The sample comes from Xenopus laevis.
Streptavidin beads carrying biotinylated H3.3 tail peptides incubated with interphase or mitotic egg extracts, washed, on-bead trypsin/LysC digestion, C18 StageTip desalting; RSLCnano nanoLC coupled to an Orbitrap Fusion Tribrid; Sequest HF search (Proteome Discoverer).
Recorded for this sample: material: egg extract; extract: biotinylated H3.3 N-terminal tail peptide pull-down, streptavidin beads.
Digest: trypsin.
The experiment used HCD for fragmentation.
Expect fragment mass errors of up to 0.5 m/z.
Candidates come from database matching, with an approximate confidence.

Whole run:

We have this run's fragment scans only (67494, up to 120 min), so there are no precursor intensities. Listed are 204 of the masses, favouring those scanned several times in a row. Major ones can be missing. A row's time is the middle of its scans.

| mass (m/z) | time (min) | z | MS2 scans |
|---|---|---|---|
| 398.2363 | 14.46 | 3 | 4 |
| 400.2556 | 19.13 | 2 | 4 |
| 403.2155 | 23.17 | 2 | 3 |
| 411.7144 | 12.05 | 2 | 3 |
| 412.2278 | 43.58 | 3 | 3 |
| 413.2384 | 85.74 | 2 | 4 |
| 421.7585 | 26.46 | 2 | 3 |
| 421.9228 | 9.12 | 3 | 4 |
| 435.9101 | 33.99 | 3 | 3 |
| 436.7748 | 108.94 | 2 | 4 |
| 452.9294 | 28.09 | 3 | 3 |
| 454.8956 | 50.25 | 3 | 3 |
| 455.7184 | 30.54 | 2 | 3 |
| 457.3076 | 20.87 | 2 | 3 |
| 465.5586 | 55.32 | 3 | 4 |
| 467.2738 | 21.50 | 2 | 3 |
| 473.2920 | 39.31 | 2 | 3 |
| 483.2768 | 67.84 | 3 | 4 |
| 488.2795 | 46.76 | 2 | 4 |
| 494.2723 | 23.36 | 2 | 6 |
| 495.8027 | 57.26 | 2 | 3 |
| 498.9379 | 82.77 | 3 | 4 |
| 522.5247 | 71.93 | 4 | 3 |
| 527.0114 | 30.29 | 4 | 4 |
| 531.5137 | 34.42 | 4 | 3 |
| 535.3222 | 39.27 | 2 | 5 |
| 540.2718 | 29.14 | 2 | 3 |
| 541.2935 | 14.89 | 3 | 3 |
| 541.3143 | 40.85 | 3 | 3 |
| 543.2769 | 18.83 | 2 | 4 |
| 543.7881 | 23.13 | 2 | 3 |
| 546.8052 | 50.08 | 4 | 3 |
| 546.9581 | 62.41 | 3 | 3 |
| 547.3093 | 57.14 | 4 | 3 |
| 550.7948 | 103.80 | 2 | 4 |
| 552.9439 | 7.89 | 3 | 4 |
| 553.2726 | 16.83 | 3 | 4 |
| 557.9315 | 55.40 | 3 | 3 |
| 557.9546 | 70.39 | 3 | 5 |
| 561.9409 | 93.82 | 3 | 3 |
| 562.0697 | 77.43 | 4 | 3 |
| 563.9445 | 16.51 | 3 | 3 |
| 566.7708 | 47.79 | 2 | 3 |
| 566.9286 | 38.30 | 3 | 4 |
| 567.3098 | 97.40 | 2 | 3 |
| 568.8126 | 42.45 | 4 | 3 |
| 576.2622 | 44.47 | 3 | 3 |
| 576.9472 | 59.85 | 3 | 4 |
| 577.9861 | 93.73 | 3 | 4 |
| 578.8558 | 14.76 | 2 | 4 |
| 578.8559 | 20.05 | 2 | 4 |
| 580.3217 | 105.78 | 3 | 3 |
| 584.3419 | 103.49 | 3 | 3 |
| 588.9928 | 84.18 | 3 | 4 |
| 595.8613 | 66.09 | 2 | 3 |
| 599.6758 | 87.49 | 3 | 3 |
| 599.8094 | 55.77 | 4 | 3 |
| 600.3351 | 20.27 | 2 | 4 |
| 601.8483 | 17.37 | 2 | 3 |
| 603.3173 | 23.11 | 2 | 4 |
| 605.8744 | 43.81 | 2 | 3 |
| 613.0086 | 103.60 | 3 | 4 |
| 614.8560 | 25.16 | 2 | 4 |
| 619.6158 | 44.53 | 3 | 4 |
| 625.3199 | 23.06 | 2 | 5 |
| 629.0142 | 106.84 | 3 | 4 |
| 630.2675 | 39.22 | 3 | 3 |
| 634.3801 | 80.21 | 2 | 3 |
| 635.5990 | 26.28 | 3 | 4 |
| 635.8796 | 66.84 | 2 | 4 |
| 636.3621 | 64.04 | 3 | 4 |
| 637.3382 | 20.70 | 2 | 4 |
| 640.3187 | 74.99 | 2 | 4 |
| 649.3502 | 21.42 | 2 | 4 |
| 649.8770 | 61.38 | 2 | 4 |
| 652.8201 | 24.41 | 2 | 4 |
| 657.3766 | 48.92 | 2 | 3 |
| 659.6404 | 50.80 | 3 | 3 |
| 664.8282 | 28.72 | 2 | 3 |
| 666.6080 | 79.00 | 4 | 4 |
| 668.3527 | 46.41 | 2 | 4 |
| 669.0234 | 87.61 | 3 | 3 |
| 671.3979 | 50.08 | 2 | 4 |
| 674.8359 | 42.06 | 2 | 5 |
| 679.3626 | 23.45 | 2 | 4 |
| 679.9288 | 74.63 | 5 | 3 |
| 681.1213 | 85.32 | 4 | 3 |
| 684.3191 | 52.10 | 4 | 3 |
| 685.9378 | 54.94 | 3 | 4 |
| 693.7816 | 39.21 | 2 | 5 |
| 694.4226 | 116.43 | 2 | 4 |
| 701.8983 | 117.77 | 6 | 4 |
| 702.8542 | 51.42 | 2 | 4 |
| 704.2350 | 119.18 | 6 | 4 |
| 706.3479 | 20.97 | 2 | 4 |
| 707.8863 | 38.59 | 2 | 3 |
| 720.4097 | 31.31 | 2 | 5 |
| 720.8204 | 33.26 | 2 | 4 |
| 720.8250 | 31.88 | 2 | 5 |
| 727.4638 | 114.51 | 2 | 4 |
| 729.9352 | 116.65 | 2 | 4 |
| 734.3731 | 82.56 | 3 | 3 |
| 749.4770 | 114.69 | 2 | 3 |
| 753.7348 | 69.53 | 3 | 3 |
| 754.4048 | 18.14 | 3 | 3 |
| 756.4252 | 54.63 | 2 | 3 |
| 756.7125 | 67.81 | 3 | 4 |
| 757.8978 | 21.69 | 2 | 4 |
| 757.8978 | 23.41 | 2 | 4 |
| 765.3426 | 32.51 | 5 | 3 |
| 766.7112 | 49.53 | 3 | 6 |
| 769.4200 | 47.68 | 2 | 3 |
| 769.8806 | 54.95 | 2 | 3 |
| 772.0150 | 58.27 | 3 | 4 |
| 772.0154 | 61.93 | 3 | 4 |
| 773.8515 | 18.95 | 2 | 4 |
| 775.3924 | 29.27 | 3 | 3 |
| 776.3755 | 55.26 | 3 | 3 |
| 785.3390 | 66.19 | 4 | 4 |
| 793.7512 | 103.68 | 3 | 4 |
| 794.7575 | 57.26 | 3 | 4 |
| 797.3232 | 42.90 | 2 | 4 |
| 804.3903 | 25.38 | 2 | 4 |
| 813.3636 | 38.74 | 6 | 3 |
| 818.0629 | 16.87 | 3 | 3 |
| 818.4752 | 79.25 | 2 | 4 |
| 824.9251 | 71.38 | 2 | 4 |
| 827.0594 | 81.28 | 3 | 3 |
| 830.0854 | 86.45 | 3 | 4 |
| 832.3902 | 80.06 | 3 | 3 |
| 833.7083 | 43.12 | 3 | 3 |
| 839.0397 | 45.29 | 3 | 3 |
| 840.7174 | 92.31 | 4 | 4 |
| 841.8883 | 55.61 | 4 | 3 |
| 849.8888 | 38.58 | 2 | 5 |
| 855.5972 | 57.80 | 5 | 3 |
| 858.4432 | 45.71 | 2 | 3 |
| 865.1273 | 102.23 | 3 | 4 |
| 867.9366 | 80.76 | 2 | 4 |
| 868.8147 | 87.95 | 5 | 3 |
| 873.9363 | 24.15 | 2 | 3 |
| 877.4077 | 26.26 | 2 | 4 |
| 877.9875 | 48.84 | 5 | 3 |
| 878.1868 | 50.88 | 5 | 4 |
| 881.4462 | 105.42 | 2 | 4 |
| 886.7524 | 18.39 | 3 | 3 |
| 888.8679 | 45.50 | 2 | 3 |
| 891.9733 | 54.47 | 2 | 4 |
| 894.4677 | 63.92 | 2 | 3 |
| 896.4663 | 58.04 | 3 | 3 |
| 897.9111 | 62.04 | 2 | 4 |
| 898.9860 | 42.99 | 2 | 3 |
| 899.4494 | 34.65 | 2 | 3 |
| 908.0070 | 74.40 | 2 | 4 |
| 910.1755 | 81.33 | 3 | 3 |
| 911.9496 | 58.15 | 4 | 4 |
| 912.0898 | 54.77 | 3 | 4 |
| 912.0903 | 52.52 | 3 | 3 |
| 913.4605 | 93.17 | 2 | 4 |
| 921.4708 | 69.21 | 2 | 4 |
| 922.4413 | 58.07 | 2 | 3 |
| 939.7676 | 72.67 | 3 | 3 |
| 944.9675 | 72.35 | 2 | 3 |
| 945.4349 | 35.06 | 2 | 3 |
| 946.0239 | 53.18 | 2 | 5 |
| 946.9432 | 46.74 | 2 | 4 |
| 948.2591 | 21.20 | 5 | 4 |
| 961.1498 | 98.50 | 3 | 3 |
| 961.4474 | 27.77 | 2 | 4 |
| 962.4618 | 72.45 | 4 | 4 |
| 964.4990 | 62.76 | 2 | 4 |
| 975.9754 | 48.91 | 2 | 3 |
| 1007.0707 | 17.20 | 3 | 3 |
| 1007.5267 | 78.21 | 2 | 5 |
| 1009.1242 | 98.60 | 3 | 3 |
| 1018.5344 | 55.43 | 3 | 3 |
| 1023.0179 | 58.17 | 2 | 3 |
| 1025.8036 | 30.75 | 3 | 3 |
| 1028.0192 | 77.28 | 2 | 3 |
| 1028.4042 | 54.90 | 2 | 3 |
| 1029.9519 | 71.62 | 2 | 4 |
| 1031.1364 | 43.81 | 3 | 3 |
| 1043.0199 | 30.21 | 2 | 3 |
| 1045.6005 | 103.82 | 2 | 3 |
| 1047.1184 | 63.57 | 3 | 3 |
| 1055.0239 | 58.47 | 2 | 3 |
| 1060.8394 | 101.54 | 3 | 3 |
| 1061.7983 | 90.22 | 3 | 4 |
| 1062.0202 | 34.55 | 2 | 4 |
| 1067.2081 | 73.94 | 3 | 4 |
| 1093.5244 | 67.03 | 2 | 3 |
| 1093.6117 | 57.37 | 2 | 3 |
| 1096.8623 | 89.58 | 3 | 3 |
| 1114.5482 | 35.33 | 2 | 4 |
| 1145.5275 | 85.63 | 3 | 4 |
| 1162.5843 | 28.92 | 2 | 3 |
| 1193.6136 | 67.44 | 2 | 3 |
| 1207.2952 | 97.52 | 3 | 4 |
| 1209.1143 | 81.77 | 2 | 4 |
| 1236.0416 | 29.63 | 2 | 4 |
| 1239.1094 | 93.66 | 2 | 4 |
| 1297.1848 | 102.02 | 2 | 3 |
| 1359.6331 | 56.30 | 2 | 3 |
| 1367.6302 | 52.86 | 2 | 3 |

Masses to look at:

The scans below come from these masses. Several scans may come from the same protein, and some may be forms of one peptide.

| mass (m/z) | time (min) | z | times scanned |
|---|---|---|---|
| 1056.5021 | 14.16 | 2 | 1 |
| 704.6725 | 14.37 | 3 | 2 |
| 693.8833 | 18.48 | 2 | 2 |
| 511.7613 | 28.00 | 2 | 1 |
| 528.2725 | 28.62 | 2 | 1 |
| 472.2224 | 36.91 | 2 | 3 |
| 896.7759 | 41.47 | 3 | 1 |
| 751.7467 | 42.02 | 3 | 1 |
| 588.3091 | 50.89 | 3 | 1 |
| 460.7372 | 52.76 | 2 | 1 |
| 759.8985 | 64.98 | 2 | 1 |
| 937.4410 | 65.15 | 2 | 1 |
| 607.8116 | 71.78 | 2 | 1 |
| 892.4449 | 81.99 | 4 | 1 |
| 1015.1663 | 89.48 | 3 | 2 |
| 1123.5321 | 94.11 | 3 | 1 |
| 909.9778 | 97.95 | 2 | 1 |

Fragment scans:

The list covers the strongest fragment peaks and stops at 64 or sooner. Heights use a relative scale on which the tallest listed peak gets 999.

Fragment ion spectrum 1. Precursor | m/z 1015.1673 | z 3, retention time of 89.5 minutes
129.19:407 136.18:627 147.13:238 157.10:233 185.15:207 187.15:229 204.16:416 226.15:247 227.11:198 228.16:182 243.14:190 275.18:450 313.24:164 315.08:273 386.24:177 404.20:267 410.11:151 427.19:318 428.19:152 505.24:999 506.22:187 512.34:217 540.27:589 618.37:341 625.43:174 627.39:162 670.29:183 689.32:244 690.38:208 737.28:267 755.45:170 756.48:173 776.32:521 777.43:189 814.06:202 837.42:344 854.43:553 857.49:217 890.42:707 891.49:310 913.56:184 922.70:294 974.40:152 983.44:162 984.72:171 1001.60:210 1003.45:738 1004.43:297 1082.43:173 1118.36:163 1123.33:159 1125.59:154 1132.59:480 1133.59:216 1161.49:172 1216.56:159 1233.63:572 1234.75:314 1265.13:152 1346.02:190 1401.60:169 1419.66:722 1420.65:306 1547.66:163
Match: ALQNLSQVFSTSGYQGETELNSAITEAGK
Chance of being right: 99%
Matched peaks: y5 = 505.24; y10 = 1003.45; y14 = 1419.66; y9 = 890.42; Y immonium = 136.18; b5 = 540.27; y12 = 1233.63; b8 = 854.43; y8 = 776.32; y11 = 1132.59; y3 = 275.18; y2 = 204.16; b8-NH3 = 837.42; y6 = 618.37; b4 = 427.19; y12 iso1 = 1234.75; y9 iso1 = 891.49; y10 iso1 = 1004.43; b7-H2O = 737.28; y4 = 404.20; y7 = 689.32; y1 = 147.13; a2 = 157.10; y2-NH3 = 187.15; a5 = 512.34; y11 iso1 = 1133.59; b9 = 1001.60; b2 = 185.15; y8 iso1 = 777.43; y5 iso1 = 506.22; y4-H2O = 386.24; b7 = 755.45; b3 = 313.24; y15 = 1547.66; b9-H2O = 983.44; b6 = 627.39; y12-NH3 = 1216.56; b21-H2O^2 = 1125.59; b4-NH3 = 410.11

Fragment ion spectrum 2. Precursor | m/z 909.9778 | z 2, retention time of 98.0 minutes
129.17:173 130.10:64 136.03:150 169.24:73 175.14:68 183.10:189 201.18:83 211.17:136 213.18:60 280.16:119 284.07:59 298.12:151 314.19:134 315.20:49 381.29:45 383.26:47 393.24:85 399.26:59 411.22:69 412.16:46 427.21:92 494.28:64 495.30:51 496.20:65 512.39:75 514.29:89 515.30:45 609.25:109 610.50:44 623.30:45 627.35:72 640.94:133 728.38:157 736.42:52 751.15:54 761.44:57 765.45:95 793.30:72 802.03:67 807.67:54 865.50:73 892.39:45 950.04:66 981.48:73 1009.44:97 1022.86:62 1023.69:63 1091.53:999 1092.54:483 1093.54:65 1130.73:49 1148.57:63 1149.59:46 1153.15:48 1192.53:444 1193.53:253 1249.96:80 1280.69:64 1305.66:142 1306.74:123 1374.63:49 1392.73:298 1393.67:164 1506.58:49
Match: TDPLSLTPEEITTFVR
Chance of being right: 99%
Matched peaks: y9 = 1091.53; y9 iso1 = 1092.54; y10 = 1192.53; y12 = 1392.73; y10 iso1 = 1193.53; y12 iso1 = 1393.67; b7 = 728.38; y11 = 1305.66; b3 = 314.19; y11 iso1 = 1306.74; b6-H2O = 609.25; b4 = 427.21; b5 = 514.29; y7 = 865.50; b6 = 627.35; y1 = 175.14; y14^2 = 802.03; b5-H2O = 496.20; a4 = 399.26; y6 = 736.42; y12-H2O = 1374.63; y5 = 623.30

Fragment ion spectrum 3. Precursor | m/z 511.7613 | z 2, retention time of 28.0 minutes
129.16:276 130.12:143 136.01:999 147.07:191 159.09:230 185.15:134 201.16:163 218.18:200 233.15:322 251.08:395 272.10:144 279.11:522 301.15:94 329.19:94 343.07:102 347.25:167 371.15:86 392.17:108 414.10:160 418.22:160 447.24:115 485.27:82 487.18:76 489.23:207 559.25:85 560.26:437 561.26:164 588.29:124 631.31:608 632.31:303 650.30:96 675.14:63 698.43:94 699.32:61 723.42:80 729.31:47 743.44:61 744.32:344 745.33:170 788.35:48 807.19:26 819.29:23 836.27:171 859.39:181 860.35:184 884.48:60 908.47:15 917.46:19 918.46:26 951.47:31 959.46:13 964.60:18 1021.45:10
Match: YDIAAAAEAK
Chance of being right: 99%
Matched peaks: y7 = 631.31; b2 = 279.11; y6 = 560.26; a2 = 251.08; y8 = 744.32; y7 iso1 = 632.31; y1-H2O = 129.16; y5 = 489.23; y2 = 218.18; y1 = 147.07; y9 = 859.39; y8 iso1 = 745.33; y3 = 347.25; y6 iso1 = 561.26; y4 = 418.22; b3 = 392.17; y3-H2O = 329.19; b8-NH3 = 788.35

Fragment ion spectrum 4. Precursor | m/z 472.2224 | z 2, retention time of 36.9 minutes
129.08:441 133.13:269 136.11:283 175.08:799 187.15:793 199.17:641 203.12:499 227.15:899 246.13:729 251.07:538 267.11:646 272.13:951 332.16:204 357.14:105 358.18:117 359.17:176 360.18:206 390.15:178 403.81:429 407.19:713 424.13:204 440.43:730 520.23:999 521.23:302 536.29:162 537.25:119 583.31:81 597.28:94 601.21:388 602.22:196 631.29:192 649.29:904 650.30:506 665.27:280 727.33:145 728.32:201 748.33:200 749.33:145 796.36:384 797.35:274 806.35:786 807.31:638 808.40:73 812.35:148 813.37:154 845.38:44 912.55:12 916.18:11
Match: M(+15.99)FEIMTR
Chance of being right: 99%
Matched peaks: y4 = 520.23; y5 = 649.29; y1 = 175.08; y3 = 407.19; a2 = 267.11; y5 iso1 = 650.30; y6 = 796.36; y4 iso1 = 521.23; b3 = 424.13; y5-H2O = 631.29; y3-NH3 = 390.15; b4 = 537.25

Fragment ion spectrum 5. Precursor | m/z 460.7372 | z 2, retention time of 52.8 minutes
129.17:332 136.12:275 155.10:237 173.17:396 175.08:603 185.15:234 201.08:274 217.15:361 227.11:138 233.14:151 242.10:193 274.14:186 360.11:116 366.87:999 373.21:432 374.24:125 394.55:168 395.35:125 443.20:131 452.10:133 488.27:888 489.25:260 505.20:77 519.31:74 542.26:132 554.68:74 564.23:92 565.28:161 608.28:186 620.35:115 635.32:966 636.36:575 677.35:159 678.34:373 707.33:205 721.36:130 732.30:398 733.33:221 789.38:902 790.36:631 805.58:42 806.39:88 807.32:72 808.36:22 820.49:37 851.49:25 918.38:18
Match: MGPFDVVR
Chance of being right: 99%
Matched peaks: y6^2 = 366.87; y5 = 635.32; y7 = 789.38; y4 = 488.27; y1 = 175.08; y3 = 373.21; y6 = 732.30; y4 iso1 = 489.25; y6 iso1 = 733.33; y2 = 274.14; y3 iso1 = 374.24

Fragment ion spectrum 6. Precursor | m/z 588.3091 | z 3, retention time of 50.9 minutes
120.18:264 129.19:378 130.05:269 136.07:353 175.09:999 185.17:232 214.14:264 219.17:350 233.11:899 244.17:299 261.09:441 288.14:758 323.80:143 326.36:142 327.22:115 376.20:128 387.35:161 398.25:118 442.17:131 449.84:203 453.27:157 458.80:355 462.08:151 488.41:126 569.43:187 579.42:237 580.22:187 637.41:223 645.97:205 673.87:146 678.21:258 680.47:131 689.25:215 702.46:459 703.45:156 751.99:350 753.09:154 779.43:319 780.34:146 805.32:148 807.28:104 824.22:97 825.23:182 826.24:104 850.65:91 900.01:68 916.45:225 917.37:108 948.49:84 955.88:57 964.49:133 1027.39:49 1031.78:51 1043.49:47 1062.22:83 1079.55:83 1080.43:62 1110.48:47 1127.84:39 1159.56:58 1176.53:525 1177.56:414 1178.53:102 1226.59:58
Match: IFVGGLPYHTTDSSLR
Chance of being right: 99%
Matched peaks: y1 = 175.09; a2 = 233.11; y2 = 288.14; y10 = 1176.53; y13^2 = 702.46; b2 = 261.09; y10 iso1 = 1177.56; y8^2 = 458.80; Y immonium = 136.07; y14^2 = 751.99; y7 = 779.43; F immonium = 120.18; y6 = 678.21; y8 = 916.45; y12^3 or y8-H2O^2 = 449.84; y7 iso1 = 780.34; y12^2 = 673.87; y8 iso1 = 917.37; y9 = 1079.55; y9 iso1 = 1080.43; y10-NH3 = 1159.56

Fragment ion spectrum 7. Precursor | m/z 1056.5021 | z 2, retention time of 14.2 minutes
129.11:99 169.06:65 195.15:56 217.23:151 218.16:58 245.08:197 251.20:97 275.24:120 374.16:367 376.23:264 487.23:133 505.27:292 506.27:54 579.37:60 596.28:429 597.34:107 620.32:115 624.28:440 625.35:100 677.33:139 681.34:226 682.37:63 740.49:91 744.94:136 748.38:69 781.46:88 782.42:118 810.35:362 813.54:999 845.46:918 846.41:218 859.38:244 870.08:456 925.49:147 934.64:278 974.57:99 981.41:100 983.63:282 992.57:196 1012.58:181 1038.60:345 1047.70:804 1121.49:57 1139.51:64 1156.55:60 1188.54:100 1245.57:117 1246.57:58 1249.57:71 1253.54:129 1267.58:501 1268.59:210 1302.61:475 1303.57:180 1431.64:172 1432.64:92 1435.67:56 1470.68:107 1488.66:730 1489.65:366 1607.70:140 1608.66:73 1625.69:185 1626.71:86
Match: LMELHGEGGGTGKPAGDETGAK
Chance of being right: 99%
Matched peaks: y18^2 = 813.54; y9 = 845.46; prec-H2O^2 = 1047.70; y17 = 1488.66; b13 = 1267.58; y15 = 1302.61; y19^2 = 870.08; b5 = 624.28; a5 = 596.28; b3 = 374.16; y17 iso1 = 1489.65; b7 = 810.35; y5 = 505.27; b21^2 = 983.63; y20^2 = 934.64; y4 = 376.23; b6 = 681.34; y9 iso1 = 846.41; b13 iso1 = 1268.59; b2 = 245.08; y18 = 1625.69; y11-H2O = 1012.58; y15 iso1 = 1303.57; y16 = 1431.64; a2 = 217.23; y20-H2O^2 = 925.49; b17 = 1607.70; y7 = 677.33; y17^2 = 744.94; b4 = 487.23; y3 = 275.24; a7 = 782.42; y14 = 1245.57; y6 = 620.32; y17-H2O = 1470.68; b5 iso1 = 625.35; y13 = 1188.54; b10 = 981.41; y1-H2O = 129.11; y16 iso1 = 1432.64; y18 iso1 = 1626.71; b13-H2O = 1249.57; y8 = 748.38; b12 = 1139.51; b6 iso1 = 682.37; y2 = 218.16; y14 iso1 = 1246.57; b12-H2O = 1121.49; b15 = 1435.67; y5 iso1 = 506.27

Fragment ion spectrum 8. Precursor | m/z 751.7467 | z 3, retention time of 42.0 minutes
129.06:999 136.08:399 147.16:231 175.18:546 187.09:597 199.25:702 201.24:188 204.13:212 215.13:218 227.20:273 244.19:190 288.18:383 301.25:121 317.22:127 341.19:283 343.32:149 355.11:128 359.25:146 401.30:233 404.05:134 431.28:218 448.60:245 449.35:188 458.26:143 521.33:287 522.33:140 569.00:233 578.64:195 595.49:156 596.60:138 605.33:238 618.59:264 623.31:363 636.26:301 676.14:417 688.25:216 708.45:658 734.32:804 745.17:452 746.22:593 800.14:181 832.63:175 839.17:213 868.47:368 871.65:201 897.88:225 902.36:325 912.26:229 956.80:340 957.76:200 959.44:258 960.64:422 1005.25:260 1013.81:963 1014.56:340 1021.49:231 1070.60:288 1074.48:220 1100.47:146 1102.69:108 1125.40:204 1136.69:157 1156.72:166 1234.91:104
Match: ILNAVRPEKDVDGVTDVNLGK picked at isotope +1
Chance of being right: 99%
Matched peaks: y1-H2O = 129.06; y19^2 = 1013.81; a2 = 199.25; y7 = 746.22; b12^2 or y19^3 = 676.14; y18^2 = 956.80; y9 = 902.36; b3 = 341.19; b2 = 227.20; b11^2 = 618.59; b18-H2O^2 = 959.44; b10^2 = 569.00; y1 = 147.16; b9 = 1021.49; y4 = 431.28; y2 = 204.13; y16^2 = 871.65; b10 = 1136.69; y3 = 317.22

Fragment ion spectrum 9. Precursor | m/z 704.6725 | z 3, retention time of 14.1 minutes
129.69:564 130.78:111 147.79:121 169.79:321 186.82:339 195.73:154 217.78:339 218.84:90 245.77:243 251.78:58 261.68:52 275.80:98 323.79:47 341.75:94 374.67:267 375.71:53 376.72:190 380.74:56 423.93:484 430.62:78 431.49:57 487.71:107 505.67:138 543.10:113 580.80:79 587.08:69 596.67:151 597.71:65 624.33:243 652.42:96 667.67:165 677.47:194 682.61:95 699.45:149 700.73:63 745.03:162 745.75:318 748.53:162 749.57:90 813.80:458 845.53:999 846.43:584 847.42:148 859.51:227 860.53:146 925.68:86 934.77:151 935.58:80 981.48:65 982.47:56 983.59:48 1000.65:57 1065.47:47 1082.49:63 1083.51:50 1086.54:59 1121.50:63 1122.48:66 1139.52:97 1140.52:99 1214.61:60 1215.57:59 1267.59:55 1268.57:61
The same neutral mass as scan 7, in a different charge state and at about the same time. The peaks in common include that scan's b12, b13, y7, y8, y9, y17^2, y18^2 and y20^2.
Match: LMELHGEGGGTGKPAGDETGAK
Chance of being right: 99%
Matched peaks: y9 = 845.53; y9 iso1 = 846.43; y18^2 = 813.80; b5 = 624.33; y7 = 677.47; y8 = 748.53; y17^2 = 745.03; y20^2 = 934.77; b12 = 1139.52; y8 iso1 = 749.57; y20-H2O^2 = 925.68; b10 = 981.48; b11 = 1082.49; b13 = 1267.59; b11 iso1 = 1083.51

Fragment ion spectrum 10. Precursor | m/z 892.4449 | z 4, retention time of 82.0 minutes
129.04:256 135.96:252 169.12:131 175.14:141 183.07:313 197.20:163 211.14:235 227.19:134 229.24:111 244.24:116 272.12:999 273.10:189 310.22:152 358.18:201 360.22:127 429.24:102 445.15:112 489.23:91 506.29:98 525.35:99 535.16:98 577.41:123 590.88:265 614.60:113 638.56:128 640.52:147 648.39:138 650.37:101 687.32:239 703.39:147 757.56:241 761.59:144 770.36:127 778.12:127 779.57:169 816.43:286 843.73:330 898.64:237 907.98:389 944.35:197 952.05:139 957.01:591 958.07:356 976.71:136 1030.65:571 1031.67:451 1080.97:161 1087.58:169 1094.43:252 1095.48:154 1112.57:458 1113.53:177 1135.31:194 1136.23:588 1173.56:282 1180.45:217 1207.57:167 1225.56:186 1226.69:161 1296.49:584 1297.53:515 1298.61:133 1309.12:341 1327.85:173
Match: SDLFFHDYSLAPLFVQEN(+0.98)YVHVKPAAAGGNMK
Chance of being right: 50%
Close rivals: SDLFFHDYSLAPLFVQENYVHVKPAAAGGNMK picked at isotope +1 (35%); SDLFFHDYSLAPLFVQ(+0.98)ENYVHVKPAAAGGNMK (10%)
Matched peaks (best match): y21^2 = 1136.23; b11 = 1296.49; y19^2 = 1030.65; b11 iso1 = 1297.53; b9 = 1112.57; y17^2 = 907.98; y16^2 = 843.73; y9 = 816.43; y12^2 = 590.88; y1-H2O = 129.04; Y immonium = 135.96; b9-H2O = 1094.43; y12 = 1180.45; y10 = 944.35; b10 = 1225.56; b9 iso1 = 1113.53; y15^2 = 779.57; y20^2 = 1087.58; b10-H2O = 1207.57; b10 iso1 = 1226.69; b9-H2O iso1 = 1095.48; y13^2 = 640.52; a2 = 175.14; y7 = 648.39; y8^2 = 360.22; y6 = 577.41; b4-H2O = 445.15; y5 = 506.29; y5-NH3 = 489.23

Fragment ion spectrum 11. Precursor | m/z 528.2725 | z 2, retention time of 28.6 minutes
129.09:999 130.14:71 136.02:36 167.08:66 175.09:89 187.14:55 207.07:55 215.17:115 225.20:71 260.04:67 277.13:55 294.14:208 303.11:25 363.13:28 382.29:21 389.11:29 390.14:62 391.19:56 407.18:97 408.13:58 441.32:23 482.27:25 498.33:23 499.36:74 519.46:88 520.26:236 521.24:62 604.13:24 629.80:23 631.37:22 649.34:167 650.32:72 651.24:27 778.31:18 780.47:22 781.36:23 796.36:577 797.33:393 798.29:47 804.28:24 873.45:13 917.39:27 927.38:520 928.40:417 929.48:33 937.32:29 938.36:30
Against scan 4, the neutral mass is about 112.10 Da heavier. Recurring here: scan 4's y1, y4 and y6.
Match: KMFEIMTR
Chance of being right: 99%
Matched peaks: y6 = 796.36; y7 = 927.38; y4 = 520.26; y5 or b5 = 649.34; y3 or b3 = 407.18; y1 = 175.09; prec-H2O^2 = 519.46; b2 = 260.04; y4 iso1 = 521.24; b6 = 780.47; y6-H2O = 778.31

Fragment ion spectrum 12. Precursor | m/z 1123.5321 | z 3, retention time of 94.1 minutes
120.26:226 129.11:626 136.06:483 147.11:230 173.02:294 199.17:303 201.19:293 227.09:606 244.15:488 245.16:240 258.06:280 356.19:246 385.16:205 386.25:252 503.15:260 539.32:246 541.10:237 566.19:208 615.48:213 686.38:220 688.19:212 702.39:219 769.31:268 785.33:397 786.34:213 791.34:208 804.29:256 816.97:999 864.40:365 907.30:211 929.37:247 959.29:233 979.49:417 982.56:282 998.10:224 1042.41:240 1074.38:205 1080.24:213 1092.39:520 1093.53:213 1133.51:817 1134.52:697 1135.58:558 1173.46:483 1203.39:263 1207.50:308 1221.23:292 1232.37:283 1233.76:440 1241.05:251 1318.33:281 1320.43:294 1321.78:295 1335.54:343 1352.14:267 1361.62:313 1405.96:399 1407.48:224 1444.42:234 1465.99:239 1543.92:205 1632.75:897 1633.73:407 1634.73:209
Match: AEKDEIVGSMIFSTVEPEAQDLDMTEVEQK
Chance of being right: 99%
Matched peaks: y14^2 = 816.97; y14 = 1632.75; y1-H2O = 129.11; y9 = 1092.39; b11 = 1173.46; y8 = 979.49; y14 iso1 = 1633.73; b7 = 785.33; y7 = 864.40; y11 = 1335.54; y10 = 1207.50; b12 = 1320.43; a2 = 173.02; b2 = 201.19; y2-NH3 = 258.06; y4 = 503.15; b15^2 = 804.29; b9 = 929.37; b10-H2O = 1042.41; y1 = 147.11; F immonium = 120.26; b13 = 1407.48; b6 = 686.38; b7 iso1 = 786.34; y9 iso1 = 1093.53; y9-H2O = 1074.38

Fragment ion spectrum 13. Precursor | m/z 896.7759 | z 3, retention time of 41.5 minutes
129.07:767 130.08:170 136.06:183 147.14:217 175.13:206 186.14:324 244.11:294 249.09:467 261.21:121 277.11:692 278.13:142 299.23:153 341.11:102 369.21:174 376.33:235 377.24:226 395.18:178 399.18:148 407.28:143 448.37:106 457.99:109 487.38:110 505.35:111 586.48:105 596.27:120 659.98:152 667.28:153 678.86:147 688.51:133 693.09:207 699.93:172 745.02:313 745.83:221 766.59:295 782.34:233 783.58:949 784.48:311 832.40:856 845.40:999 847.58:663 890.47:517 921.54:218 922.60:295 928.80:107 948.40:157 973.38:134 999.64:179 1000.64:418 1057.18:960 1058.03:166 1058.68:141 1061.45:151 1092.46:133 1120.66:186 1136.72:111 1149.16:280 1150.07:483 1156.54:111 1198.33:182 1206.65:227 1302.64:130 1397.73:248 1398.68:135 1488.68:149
Match: FELGKLMELHGEGGGTGKPAGDETGAK picked at isotope +2
Chance of being right: 98%
Matched peaks: y9 = 845.40; y1-H2O = 129.07; b2 = 277.11; b26^3 or y26^3 = 847.58; prec-H2O^3 = 890.47; a2 = 249.09; y17^2 = 745.02; y24^3 = 766.59; y24^2 = 1149.16; y4 = 376.33; b24^2 = 1206.65; b18^2 = 921.54; y1 = 147.14; b12^2 = 693.09; y23^2 = 1120.66; b8 = 948.40; y21^3 = 667.28; b9 = 1061.45; y17 = 1488.68; y10 = 973.38; b6 = 688.51; y15 = 1302.64; y5 = 505.35; b23^2 = 1156.54; y10^2 or y5-H2O = 487.38

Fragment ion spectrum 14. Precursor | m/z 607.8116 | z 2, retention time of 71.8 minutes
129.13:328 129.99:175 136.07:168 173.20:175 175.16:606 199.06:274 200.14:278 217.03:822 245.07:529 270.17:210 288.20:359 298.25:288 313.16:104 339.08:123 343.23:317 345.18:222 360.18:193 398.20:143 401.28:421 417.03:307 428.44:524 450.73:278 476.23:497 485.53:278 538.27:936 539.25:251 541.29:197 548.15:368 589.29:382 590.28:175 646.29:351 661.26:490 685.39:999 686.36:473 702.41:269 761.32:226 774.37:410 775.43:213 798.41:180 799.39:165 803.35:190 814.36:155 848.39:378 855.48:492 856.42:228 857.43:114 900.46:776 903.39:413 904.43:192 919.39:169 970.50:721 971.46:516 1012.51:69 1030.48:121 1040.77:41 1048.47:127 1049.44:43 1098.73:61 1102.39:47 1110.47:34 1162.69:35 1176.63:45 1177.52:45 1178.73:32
Match: DEDGLFHLIR
Chance of being right: 99%
Matched peaks: y5 = 685.39; y4 = 538.27; a2 = 217.03; y8 = 970.50; y1 = 175.16; b2 = 245.07; y7^2 = 428.44; y8 iso1 = 971.46; y7 = 855.48; y5 iso1 = 686.36; y3 = 401.28; y2 = 288.20; y5^2 = 343.23; b4 = 417.03; y4 iso1 = 539.25; y7 iso1 = 856.42; y2-H2O = 270.17; y9-H2O^2 = 541.29; b3 = 360.18; y6 = 798.41; b7 = 814.36; a9 = 1012.51

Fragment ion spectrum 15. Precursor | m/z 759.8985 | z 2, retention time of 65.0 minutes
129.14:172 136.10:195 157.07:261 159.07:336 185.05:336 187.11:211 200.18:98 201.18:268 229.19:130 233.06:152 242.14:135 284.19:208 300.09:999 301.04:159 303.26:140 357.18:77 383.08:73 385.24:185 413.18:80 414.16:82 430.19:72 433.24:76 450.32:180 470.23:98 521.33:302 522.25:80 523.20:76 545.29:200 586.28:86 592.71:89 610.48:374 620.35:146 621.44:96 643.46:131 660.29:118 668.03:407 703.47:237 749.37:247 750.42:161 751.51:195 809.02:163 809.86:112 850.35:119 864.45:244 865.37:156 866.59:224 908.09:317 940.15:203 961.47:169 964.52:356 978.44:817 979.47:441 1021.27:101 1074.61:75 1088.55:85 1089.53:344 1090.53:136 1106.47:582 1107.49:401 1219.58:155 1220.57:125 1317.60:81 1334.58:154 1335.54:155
Match: LADLQNDEVAFRK
Chance of being right: 99%
Matched peaks: b3 = 300.09; y8 = 978.44; y9 = 1106.47; y8 iso1 = 979.47; y11^2 = 668.03; y9 iso1 = 1107.49; y10^2 = 610.48; y9-NH3 = 1089.53; b2 = 185.05; y4 = 521.33; a2 = 157.07; y6 = 749.37; y7 = 864.45; y12^2 = 703.47; a4 = 385.24; y3 = 450.32; y1-H2O = 129.14; y7 iso1 = 865.37; y11 iso1 = 1335.54; y10 = 1219.58; y11 = 1334.58; y5 = 620.35; y2 = 303.26; y9-NH3 iso1 = 1090.53; y10 iso1 = 1220.57; y11-NH3 = 1317.60; y4 iso1 = 522.25; b4 = 413.18; y3-NH3 = 433.24

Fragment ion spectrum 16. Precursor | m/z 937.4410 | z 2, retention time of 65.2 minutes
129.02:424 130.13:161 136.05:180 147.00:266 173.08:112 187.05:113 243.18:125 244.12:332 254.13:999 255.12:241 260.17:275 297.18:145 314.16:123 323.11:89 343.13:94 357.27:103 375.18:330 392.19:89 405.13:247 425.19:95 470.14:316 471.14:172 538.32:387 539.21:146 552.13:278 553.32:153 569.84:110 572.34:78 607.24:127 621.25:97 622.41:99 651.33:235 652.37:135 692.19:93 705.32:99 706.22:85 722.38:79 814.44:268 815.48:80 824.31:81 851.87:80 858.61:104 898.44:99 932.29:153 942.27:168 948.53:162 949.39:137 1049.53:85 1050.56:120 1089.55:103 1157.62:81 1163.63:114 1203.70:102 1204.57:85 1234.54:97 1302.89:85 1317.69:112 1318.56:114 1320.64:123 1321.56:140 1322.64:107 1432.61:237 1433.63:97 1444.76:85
Match: GAANQDNNFQYLYDLK
Chance of being right: 99%
Matched peaks: b2 = 129.02; y4 = 538.32; y3 = 375.18; y2 = 260.17; y6 = 814.44; y1 = 147.00; y11 = 1432.61; y5 = 651.33; Y immonium = 136.05; b9 = 932.29; b4-NH3 = 297.18; y2-NH3 = 243.18; b4 = 314.16; b12-H2O = 1318.56; y10 = 1317.69; y8 = 1089.55; y3-H2O = 357.27; y9 = 1203.70; y11 iso1 = 1433.63; b5-NH3 = 425.19; y9 iso1 = 1204.57; y6 iso1 = 815.48

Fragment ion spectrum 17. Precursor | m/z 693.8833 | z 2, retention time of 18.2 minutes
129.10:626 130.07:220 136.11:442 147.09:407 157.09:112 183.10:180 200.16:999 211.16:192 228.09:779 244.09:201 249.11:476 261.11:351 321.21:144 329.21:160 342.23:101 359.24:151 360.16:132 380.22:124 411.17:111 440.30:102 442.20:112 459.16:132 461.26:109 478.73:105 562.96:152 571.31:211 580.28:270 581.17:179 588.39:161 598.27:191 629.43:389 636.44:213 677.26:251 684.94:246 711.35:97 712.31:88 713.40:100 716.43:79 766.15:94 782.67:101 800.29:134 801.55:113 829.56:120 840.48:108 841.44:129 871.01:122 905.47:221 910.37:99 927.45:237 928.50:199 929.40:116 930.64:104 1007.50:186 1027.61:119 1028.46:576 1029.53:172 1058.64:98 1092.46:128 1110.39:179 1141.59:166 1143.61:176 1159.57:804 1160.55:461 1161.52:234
Match: VQTNDLKEVVNK
Chance of being right: 99%
Matched peaks: a2 = 200.16; y10 = 1159.57; b2 = 228.09; y1-H2O = 129.10; y10 iso1 = 1160.55; y1 = 147.09; y2 = 261.11; y10^2 = 580.28; prec-H2O^2 = 684.94; y8-NH3 = 927.45; y5-NH3 or y10-H2O^2 = 571.31; y2-NH3 = 244.09; b2-NH3 = 211.16; y10-H2O = 1141.59; y5 = 588.39; b3 = 329.21; y3 = 360.16; y4 = 459.16; y7 = 829.56; b9 = 1027.61; y4-NH3 = 442.20; y3-H2O = 342.23; b8-H2O = 910.37; y9 = 1058.64; y6 = 716.43

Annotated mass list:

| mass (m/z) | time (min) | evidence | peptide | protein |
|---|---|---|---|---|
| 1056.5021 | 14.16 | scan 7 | LMELHGEGGGTGKPAGDETGAK | rps3a-a |
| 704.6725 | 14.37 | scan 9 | LMELHGEGGGTGKPAGDETGAK | rps3a-a |
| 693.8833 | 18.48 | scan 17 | VQTNDLKEVVNK | rps3a-a (or a close relative) |
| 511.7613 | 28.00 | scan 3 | YDIAAAAEAK | rfc1.L |
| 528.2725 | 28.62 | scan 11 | KMFEIMTR | rps3a-a |
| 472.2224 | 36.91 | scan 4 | M(+15.99)FEIMTR | rps3a-a |
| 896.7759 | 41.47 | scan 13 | FELGKLMELHGEGGGTGKPAGDETGAK picked at isotope +2 | rps3a-a |
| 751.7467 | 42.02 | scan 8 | ILNAVRPEKDVDGVTDVNLGK picked at isotope +1 | mthfd1l.L |
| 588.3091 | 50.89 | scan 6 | IFVGGLPYHTTDSSLR | rbm24-a (or a close relative) |
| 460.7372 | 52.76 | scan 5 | MGPFDVVR | rfc1.L |
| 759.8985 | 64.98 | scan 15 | LADLQNDEVAFRK | rps3a-a (or a close relative) |
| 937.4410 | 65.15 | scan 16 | GAANQDNNFQYLYDLK | mthfd1l.L |
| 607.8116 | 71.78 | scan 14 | DEDGLFHLIR | rfc1.L |
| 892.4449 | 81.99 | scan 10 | SDLFFHDYSLAPLFVQEN(+0.98)YVHVKPAAAGGNMK (modification uncertain) | rfc1.L |
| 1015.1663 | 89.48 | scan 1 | ALQNLSQVFSTSGYQGETELNSAITEAGK | snx9.S |
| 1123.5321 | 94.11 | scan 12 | AEKDEIVGSMIFSTVEPEAQDLDMTEVEQK | snx9.S |
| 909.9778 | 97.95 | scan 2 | TDPLSLTPEEITTFVR | mthfd1l.L |

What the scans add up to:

- Scans 1 and 12: 2 peptides of Sorting nexin (snx9.S, A0A8J0VEZ3). These scans cover residues 360-389 and 432-460 of its 586 residues.
- Scans 2, 8 and 16: 3 peptides of Monofunctional C1-tetrahydrofolate synthase, mitochondrial (mthfd1l.L, A0A974CUW0). These scans cover residues 156-176, 530-545 and 829-844 of its 960 residues.
- Scans 3, 5, 10 and 14: 4 peptides of Replication factor C subunit 1 (rfc1.L, A0A974DXM6). These scans cover residues 463-472, 481-490, 839-846 and 864-895 of its 1147 residues.
- Scans 4, 7, 9, 11, 13, 15 and 17: 6 peptides of Small ribosomal subunit protein eS1A (rps3a-a, Q801S3). These scans cover residues 71-83, 167-174, 176-187 and 223-249 of its 264 residues. 2 of the peptides could also come from a close relative.